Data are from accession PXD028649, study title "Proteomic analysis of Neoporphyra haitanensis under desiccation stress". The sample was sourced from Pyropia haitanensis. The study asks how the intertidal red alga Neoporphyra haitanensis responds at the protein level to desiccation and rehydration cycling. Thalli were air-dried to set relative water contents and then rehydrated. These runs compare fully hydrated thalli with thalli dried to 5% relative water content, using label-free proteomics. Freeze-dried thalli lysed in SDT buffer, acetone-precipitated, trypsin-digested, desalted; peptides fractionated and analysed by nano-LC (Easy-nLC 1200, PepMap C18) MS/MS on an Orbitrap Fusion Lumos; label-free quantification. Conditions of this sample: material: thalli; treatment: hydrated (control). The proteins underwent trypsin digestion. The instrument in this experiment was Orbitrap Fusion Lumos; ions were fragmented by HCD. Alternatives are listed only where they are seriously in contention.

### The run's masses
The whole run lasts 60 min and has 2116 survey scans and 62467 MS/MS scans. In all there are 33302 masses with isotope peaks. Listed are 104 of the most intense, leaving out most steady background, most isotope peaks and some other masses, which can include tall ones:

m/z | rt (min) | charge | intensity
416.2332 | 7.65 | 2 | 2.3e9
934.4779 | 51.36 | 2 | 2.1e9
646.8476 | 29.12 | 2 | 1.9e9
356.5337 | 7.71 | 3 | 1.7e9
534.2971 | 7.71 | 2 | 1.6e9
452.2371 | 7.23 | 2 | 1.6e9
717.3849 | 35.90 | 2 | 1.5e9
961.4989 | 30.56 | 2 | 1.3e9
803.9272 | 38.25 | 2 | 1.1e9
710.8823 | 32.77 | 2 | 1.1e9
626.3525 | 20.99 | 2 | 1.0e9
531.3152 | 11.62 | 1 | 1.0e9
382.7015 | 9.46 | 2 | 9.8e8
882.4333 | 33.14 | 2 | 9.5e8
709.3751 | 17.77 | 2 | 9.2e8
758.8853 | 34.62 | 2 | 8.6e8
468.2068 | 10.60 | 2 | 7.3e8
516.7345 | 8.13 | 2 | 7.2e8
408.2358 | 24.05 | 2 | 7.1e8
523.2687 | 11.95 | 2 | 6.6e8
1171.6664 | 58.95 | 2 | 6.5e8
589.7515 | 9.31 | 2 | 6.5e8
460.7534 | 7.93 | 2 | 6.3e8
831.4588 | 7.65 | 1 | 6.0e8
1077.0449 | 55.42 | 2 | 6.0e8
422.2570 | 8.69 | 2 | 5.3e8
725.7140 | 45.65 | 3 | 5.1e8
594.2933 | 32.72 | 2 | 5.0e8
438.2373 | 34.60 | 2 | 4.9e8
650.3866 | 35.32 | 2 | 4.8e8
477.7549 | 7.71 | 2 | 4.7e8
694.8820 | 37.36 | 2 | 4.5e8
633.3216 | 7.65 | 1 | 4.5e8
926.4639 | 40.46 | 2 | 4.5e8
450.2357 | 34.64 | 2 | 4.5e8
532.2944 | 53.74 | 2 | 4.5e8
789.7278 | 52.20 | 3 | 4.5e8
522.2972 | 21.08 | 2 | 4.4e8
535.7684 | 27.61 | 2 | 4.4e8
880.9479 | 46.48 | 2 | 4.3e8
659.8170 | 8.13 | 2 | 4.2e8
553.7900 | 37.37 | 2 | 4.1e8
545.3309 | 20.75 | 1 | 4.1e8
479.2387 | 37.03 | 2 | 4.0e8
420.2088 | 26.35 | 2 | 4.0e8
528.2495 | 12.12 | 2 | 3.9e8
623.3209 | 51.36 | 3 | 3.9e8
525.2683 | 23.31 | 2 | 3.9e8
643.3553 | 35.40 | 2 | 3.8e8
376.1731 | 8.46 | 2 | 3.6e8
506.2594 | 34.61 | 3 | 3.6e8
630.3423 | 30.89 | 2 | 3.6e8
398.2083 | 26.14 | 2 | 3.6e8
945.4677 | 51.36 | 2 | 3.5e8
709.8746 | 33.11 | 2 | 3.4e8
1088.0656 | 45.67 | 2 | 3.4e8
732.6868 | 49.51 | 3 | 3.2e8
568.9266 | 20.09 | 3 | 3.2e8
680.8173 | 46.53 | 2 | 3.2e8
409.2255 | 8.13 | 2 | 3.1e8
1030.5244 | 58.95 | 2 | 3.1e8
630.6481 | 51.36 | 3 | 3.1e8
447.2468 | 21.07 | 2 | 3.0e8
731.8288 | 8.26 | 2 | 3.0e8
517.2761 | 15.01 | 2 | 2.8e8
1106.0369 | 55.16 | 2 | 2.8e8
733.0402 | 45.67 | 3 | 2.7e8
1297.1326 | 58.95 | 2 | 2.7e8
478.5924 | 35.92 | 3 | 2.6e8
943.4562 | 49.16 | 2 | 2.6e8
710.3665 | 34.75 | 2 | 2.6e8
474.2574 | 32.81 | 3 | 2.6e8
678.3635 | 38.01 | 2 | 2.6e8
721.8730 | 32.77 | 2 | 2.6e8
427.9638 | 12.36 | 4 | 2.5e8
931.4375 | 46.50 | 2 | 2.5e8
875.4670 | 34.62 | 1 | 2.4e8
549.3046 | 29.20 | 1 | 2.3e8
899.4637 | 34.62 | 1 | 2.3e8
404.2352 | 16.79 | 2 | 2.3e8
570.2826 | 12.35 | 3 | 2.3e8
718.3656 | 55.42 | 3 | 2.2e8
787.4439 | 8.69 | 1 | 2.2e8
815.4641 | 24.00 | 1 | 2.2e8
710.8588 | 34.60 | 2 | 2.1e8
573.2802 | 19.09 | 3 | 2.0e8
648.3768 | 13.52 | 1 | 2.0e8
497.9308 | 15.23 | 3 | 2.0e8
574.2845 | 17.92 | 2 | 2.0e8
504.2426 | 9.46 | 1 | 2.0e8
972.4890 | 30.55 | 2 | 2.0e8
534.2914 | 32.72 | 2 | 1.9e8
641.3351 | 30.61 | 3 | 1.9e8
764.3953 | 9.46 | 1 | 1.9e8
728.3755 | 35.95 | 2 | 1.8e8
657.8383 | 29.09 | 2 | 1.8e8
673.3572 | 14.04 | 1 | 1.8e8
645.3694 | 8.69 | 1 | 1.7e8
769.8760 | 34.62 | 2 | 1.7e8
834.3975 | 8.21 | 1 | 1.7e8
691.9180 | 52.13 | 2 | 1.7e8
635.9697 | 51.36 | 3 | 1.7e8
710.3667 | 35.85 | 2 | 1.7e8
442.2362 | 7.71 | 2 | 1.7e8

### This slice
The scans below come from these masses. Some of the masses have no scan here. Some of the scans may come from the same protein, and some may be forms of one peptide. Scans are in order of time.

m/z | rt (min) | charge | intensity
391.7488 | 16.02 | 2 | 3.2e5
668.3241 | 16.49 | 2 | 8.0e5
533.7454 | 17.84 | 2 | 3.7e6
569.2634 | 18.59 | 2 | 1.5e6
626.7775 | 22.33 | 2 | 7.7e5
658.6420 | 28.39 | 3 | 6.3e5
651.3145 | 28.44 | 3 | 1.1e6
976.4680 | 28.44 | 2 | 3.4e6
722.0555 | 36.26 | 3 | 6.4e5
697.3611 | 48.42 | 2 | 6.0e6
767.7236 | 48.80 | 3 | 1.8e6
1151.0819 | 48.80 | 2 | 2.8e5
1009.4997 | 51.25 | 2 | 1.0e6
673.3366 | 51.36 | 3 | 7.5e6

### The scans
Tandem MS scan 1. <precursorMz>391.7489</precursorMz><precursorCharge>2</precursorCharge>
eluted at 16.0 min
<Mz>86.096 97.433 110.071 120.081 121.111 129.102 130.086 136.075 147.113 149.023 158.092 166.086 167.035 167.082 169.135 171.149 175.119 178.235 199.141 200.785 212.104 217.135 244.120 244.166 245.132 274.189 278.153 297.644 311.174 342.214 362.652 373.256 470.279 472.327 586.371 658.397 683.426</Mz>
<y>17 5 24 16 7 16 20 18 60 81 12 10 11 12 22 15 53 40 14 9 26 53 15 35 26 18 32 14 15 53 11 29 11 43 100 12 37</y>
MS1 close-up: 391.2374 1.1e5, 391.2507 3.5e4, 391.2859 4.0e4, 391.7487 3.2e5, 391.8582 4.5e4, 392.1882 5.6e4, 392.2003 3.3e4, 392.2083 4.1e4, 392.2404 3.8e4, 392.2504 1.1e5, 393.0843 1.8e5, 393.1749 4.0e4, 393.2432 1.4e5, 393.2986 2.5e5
Proposed sequence: VPNVVVR
Confidence in the match: 0.99
From: Uncharacterized protein (I4F81_001145, A0ACC3BKQ0, Pyropia yezoensis)
Ions assigned: {"y1-NH3": 158.092, "a2": 169.135, "y1": 175.119, "y2": 274.189, "b3": 311.174, "y6²⁺": 342.214, "y3": 373.256, "y4": 472.327, "y5": 586.371, "y6": 683.426}

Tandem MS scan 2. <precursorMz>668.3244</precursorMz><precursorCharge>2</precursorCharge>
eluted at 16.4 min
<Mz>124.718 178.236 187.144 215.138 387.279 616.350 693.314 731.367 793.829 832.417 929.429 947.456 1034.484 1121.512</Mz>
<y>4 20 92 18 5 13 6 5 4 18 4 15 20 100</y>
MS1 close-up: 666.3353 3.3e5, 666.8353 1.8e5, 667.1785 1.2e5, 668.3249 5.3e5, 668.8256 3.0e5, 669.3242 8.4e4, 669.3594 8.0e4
Proposed sequence: TISSDTDNDVIR
Confidence in the match: 0.99
From: Uncharacterized protein (I4F81_006962, A0ACC3C373, Pyropia yezoensis)
Ions assigned: {"a2": 187.144, "b2": 215.138, "y5": 616.350, "y6": 731.367, "y7": 832.417, "y8-H2O": 929.429, "y8": 947.456, "y9": 1034.484, "y10": 1121.512}

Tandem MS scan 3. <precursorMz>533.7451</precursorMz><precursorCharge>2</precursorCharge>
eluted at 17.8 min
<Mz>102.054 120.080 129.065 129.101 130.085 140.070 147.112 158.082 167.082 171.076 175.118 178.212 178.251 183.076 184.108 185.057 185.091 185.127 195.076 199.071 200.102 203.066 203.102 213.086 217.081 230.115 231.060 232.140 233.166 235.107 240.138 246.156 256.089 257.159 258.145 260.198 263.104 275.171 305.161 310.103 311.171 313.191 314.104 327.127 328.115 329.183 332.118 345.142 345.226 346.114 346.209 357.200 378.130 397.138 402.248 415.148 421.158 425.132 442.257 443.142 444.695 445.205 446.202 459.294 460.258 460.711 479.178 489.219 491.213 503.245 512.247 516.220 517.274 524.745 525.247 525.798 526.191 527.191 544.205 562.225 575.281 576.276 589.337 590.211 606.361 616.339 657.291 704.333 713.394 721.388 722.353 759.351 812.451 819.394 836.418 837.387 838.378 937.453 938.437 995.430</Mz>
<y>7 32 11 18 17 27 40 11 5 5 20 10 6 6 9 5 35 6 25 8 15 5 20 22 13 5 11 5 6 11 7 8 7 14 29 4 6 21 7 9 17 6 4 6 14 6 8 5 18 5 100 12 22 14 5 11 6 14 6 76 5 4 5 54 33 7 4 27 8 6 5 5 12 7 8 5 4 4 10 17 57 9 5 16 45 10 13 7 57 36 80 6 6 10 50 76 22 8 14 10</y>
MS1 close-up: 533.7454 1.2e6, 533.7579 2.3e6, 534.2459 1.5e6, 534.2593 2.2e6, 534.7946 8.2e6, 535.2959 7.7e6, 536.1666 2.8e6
Proposed sequence: AGTDFDDVAR
Confidence in the match: 0.99
From: Uncharacterized protein (I4F81_006962, A0ACC3C373, Pyropia yezoensis)
Ions assigned: {"immonium F": 120.080, "b2": 129.065, "y1": 175.118, "b3": 230.115, "y2": 246.156, "b4-H2O": 327.127, "b4": 345.142, "y3": 345.226, "internal DFD": 378.130, "y4": 460.258, "y8-H2O²⁺": 460.711, "internal TDFD": 479.178, "y9-H2O²⁺": 489.219, "parent-H2O²⁺": 524.745, "parent-H2O²⁺ M+1": 525.247, "y5": 575.281, "y6-H2O": 704.333, "y6": 722.353, "y7": 837.387, "y8": 938.437, "y9": 995.430}

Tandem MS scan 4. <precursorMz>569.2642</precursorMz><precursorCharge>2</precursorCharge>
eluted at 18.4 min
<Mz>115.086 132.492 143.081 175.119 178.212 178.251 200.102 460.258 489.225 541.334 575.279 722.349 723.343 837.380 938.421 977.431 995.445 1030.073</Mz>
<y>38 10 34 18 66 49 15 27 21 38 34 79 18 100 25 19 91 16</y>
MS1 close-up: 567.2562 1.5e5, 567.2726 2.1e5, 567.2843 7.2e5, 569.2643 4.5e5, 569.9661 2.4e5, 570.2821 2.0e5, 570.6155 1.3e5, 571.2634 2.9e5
Compared with scan 3, the neutral mass is about 71.04 Da heavier. Shared peaks include scan 3's y1, y4, y5, y6, y7, y8 and y9. Moved by the same mass: that scan's b2 to 200.102 (b3 here).
Proposed sequence: AAGTDFDDVAR
Confidence in the match: 0.99
From: Uncharacterized protein (I4F81_006962, A0ACC3C373, Pyropia yezoensis)
Ions assigned: {"a2": 115.086, "b2": 143.081, "y1": 175.119, "b3": 200.102, "y4": 460.258, "y9-H2O²⁺": 489.225, "y5": 575.279, "y6": 722.349, "y7": 837.380, "y8": 938.421, "y9-H2O": 977.431, "y9": 995.445}

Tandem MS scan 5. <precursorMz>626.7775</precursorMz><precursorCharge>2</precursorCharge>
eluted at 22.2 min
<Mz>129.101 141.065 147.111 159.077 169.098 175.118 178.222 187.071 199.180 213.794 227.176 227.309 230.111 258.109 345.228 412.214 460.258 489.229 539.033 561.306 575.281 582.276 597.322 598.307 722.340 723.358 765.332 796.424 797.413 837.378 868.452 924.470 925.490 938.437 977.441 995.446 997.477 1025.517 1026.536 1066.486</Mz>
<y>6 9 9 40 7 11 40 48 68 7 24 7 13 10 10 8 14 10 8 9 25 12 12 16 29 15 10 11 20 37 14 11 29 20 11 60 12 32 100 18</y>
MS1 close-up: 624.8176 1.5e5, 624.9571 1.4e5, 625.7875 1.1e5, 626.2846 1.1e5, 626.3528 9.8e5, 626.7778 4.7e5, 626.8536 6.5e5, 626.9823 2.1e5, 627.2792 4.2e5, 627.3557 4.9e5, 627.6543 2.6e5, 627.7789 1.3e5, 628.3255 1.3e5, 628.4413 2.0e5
Relative to scan 4, this peptide measures about 115.03 Da heavier. The peaks in common include scan 4's y1, y4, y5, y6, y7, y8 and y9. Shifted by that mass: that scan's b2 to 258.109 (b3 here).
Proposed sequence: DAAGTDFDDVAR
Confidence in the match: 0.99
From: Uncharacterized protein (I4F81_006962, A0ACC3C373, Pyropia yezoensis)
Ions assigned: {"a2": 159.077, "y1": 175.118, "b2": 187.071, "a3": 230.111, "b3": 258.109, "y3": 345.228, "y4": 460.258, "y9-H2O²⁺": 489.229, "y5": 575.281, "y6": 722.340, "y7": 837.378, "y8": 938.437, "y9-H2O": 977.441, "y9": 995.446, "y10": 1066.486}

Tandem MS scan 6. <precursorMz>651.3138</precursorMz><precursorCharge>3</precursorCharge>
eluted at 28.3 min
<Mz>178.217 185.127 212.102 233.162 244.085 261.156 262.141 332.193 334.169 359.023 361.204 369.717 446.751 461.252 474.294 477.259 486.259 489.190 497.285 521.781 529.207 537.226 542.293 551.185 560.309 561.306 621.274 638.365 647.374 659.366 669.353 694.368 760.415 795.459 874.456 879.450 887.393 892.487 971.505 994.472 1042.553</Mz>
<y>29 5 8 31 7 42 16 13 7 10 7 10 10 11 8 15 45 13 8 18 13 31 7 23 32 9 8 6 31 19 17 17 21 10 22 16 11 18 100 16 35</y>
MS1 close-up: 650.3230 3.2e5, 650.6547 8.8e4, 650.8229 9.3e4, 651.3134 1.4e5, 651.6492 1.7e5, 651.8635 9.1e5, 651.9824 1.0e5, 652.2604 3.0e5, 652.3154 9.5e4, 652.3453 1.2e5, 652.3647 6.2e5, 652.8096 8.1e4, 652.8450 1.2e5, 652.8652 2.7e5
Proposed sequence: LADGATGTEAADGGAGYLVDK
Confidence in the match: 0.90
From: Uncharacterized protein (I4F81_006962, A0ACC3C373, Pyropia yezoensis)
Ions assigned: {"b2": 185.127, "y2": 262.141, "y3": 361.204, "y4": 474.294, "y6": 694.368, "y9": 879.450, "b10": 887.393, "y10": 994.472}

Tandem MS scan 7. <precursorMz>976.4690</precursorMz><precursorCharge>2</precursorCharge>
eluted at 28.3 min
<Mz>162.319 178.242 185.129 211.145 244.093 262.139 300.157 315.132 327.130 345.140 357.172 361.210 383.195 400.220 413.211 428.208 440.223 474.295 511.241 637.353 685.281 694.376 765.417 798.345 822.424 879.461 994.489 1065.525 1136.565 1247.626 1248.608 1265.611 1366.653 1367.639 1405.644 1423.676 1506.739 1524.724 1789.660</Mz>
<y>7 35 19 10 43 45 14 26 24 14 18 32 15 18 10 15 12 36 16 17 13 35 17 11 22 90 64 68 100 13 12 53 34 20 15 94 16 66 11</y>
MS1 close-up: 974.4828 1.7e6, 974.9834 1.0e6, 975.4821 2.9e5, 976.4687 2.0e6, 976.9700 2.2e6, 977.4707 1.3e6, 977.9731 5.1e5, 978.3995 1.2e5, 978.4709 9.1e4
The same neutral mass as scan 6, at another charge and at about the same time. The peaks in common include that scan's b2, y2, y3, y4, y6, y9 and y10.
Proposed sequence: LADGATGTEAADGGAGYLVDK
Confidence in the match: 0.99
From: Uncharacterized protein (I4F81_006962, A0ACC3C373, Pyropia yezoensis)
Ions assigned: {"b2": 185.129, "internal ADG": 244.093, "y2": 262.139, "b3": 300.157, "internal ADGA": 315.132, "internal DGAT": 345.140, "b4": 357.172, "y3": 361.210, "a5": 400.220, "b5": 428.208, "y4": 474.295, "y5": 637.353, "y6": 694.376, "y7": 765.417, "y9": 879.461, "y10": 994.489, "y11": 1065.525, "y12": 1136.565, "y13": 1265.611, "y14": 1366.653, "y15-H2O": 1405.644, "y15": 1423.676, "y16": 1524.724}

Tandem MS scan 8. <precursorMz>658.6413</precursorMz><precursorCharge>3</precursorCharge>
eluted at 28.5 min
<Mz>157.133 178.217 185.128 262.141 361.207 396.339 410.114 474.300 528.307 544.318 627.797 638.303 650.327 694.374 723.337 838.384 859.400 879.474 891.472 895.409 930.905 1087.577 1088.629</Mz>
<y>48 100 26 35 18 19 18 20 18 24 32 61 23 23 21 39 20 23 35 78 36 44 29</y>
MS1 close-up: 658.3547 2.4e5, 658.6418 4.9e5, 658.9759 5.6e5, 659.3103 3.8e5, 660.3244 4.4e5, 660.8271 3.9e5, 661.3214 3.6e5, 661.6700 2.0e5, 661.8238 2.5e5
Proposed sequence: LADGATGTEAADGGAGYLVDK plus a sodium ion in place of a proton (+21.982 Da), site not determined
Confidence in the match: 0.40
From: Uncharacterized protein (I4F81_006962, A0ACC3C373, Pyropia yezoensis), if the peptide is right
Ions assigned: {"a2": 157.133, "b2": 185.128, "y2": 262.141, "y3": 361.207, "y4": 474.300, "y6": 694.374, "y15²⁺": 723.337, "y9": 879.474, "y19²⁺": 895.409, "y20²⁺": 930.905}

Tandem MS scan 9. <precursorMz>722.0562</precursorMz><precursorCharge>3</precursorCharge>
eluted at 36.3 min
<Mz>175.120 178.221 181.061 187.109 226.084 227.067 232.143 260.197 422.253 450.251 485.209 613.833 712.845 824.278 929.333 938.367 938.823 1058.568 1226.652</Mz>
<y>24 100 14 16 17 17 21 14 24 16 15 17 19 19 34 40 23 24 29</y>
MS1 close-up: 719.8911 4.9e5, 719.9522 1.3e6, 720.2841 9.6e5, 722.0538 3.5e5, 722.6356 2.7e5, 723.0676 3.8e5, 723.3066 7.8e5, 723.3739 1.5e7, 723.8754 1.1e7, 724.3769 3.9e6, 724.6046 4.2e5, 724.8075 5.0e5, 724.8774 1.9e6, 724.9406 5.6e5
Proposed sequence: no confident match

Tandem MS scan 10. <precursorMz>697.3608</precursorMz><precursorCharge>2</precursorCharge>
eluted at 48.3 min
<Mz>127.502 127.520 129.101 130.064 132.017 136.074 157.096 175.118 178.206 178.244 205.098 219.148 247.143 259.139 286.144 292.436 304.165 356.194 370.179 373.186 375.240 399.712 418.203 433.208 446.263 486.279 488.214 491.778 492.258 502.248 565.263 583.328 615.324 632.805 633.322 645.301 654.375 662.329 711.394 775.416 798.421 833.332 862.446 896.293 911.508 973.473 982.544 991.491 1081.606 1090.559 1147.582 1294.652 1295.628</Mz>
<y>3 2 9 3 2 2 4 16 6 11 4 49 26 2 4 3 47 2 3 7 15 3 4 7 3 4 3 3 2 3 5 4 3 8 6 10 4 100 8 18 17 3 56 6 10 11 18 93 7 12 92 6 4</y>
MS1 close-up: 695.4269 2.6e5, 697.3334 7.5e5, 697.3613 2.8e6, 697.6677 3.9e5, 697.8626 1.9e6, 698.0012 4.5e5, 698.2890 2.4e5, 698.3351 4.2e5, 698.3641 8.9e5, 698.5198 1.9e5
Proposed sequence: VFGVESLPFQDR
Confidence in the match: 0.99
From: Uncharacterized protein (I4F81_006962, A0ACC3C373, Pyropia yezoensis)
Ions assigned: {"y1": 175.118, "internal FG": 205.098, "a2": 219.148, "b2": 247.143, "b3": 304.165, "internal PFQ": 373.186, "y3": 418.203, "internal FGVE": 433.208, "internal PFQD": 488.214, "y5-NH3": 645.301, "y5": 662.329, "y6": 775.416, "y7": 862.446, "y8-H2O": 973.473, "y8": 991.491, "y9": 1090.559, "y10": 1147.582, "y11": 1294.652}

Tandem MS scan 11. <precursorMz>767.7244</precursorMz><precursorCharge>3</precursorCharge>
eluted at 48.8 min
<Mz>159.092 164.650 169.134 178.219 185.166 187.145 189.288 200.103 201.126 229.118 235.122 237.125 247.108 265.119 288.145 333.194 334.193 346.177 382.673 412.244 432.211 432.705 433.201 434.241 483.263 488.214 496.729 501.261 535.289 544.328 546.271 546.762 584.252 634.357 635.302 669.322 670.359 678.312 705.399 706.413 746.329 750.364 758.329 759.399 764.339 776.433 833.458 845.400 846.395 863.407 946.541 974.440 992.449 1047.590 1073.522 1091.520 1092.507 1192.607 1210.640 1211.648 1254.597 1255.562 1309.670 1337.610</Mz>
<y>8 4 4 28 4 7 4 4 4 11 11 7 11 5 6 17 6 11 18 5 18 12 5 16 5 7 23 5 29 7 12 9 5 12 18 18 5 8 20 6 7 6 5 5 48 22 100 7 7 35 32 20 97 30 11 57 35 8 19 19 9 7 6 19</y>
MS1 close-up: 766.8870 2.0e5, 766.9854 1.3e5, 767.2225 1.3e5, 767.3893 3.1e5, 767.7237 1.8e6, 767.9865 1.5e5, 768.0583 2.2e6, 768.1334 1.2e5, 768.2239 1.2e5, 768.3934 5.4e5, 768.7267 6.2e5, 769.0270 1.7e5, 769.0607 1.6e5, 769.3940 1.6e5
Proposed sequence: HPASNQEVEVYTLGAAVTTWK
Confidence in the match: 0.99
From: Uncharacterized protein (I4F81_006962, A0ACC3C373, Pyropia yezoensis)
Ions assigned: {"immonium W": 159.092, "internal GAA": 200.103, "internal VT": 201.126, "internal EV": 229.118, "b2": 235.122, "internal YT-CO": 237.125, "internal YT-H2O": 247.108, "internal YT": 265.119, "b3-H2O": 288.145, "y2": 333.194, "b7²⁺": 382.673, "b8²⁺": 432.211, "y3": 434.241, "b9-NH3²⁺": 488.214, "b9²⁺": 496.729, "y4": 535.289, "y5": 634.357, "b12-H2O²⁺": 669.322, "b12²⁺": 678.312, "y6": 705.399, "b7-H2O": 746.329, "b7": 764.339, "y7": 776.433, "y8": 833.458, "b8-H2O": 845.400, "b8": 863.407, "y9": 946.541, "b9-H2O": 974.440, "b9": 992.449, "y10": 1047.590, "b10": 1091.520, "b11": 1254.597, "b12-H2O": 1337.610}

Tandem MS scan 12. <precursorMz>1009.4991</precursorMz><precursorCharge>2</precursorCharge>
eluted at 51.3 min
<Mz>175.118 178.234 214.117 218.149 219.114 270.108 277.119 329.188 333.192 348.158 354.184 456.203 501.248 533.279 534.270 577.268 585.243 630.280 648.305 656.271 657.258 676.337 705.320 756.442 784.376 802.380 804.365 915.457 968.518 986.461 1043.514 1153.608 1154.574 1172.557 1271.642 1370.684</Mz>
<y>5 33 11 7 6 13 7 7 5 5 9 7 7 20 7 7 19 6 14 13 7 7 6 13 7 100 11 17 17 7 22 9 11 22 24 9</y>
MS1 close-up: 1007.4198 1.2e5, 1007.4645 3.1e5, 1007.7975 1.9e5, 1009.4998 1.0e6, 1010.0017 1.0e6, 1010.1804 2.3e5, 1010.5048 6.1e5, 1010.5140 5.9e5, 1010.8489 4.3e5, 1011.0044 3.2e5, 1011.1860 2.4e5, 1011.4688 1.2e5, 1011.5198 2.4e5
Proposed sequence: AAAFESAVVEGALPGDWEAK
Confidence in the match: 0.99
From: Uncharacterized protein (I4F81_011076, A0ACC3CEI0, Pyropia yezoensis)
Ions assigned: {"b3": 214.117, "y2": 218.149, "internal AF": 219.114, "internal PGD": 270.108, "internal FE": 277.119, "y3-H2O": 329.188, "internal AFE": 348.158, "y4": 533.279, "b6": 577.268, "b7-H2O": 630.280, "b7": 648.305, "internal PGDWEA": 656.271, "y6": 705.320, "y7-H2O": 784.376, "y7": 802.380, "y8": 915.457, "y10": 1043.514, "y11": 1172.557, "y12": 1271.642, "b15": 1370.684}

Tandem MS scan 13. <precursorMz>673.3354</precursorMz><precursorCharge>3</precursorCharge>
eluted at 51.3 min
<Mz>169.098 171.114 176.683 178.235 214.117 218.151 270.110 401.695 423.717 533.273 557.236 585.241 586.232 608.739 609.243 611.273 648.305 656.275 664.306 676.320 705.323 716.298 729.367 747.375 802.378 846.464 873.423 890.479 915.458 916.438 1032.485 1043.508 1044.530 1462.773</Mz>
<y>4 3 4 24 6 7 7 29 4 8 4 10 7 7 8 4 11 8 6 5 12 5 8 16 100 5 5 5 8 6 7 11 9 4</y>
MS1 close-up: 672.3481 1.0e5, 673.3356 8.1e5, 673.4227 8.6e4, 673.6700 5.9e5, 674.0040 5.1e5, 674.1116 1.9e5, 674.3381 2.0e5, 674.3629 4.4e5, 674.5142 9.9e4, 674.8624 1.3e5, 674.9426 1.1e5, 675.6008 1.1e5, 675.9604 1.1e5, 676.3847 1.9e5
The same neutral mass as scan 12, in a different charge state and at about the same time. Shared peaks include that scan's b3, b7, y2, y4, y6, y7, y8 and y10.
Proposed sequence: AAAFESAVVEGALPGDWEAK
Confidence in the match: 0.99
From: Uncharacterized protein (I4F81_011076, A0ACC3CEI0, Pyropia yezoensis)
Ions assigned: {"internal AV": 171.114, "b3": 214.117, "y2": 218.151, "internal PGD": 270.110, "y7²⁺": 401.695, "y4": 533.273, "b7": 648.305, "internal PGDWEA": 656.275, "y6": 705.323, "b8-H2O": 729.367, "b8": 747.375, "y7": 802.378, "y8": 915.458, "b11": 1032.485, "y10": 1043.508}

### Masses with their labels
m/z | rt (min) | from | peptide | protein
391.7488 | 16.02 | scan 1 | VPNVVVR | Uncharacterized protein (A0ACC3BKQ0)
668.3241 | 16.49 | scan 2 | TISSDTDNDVIR | Uncharacterized protein (A0ACC3C373)
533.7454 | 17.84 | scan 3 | AGTDFDDVAR | Uncharacterized protein (A0ACC3C373)
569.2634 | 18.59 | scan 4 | AAGTDFDDVAR | Uncharacterized protein (A0ACC3C373)
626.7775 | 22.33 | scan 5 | DAAGTDFDDVAR | Uncharacterized protein (A0ACC3C373)
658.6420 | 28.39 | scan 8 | LADGATGTEAADGGAGYLVDK with a sodium ion in place of a proton (+21.982 Da); the site is not settled (only a guess) | Uncharacterized protein (A0ACC3C373), if the peptide is right
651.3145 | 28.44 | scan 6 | LADGATGTEAADGGAGYLVDK | Uncharacterized protein (A0ACC3C373)
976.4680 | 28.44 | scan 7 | LADGATGTEAADGGAGYLVDK | Uncharacterized protein (A0ACC3C373)
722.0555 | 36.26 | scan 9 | unknown | -
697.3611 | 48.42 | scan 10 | VFGVESLPFQDR | Uncharacterized protein (A0ACC3C373)
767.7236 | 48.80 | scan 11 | HPASNQEVEVYTLGAAVTTWK | Uncharacterized protein (A0ACC3C373)
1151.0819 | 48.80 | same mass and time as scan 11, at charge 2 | HPASNQEVEVYTLGAAVTTWK | Uncharacterized protein (A0ACC3C373)
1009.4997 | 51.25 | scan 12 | AAAFESAVVEGALPGDWEAK | Uncharacterized protein (A0ACC3CEI0)
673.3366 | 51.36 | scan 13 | AAAFESAVVEGALPGDWEAK | Uncharacterized protein (A0ACC3CEI0)

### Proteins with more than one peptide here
- Scans 2, 3, 4, 5, 6, 7, 10 and 11: 7 peptides of Uncharacterized protein (I4F81_006962, A0ACC3C373, Pyropia yezoensis). These scans cover residues 59-70, 118-138, 204-215 and 268-300 of its 382 residues. Scan 8 may belong here too.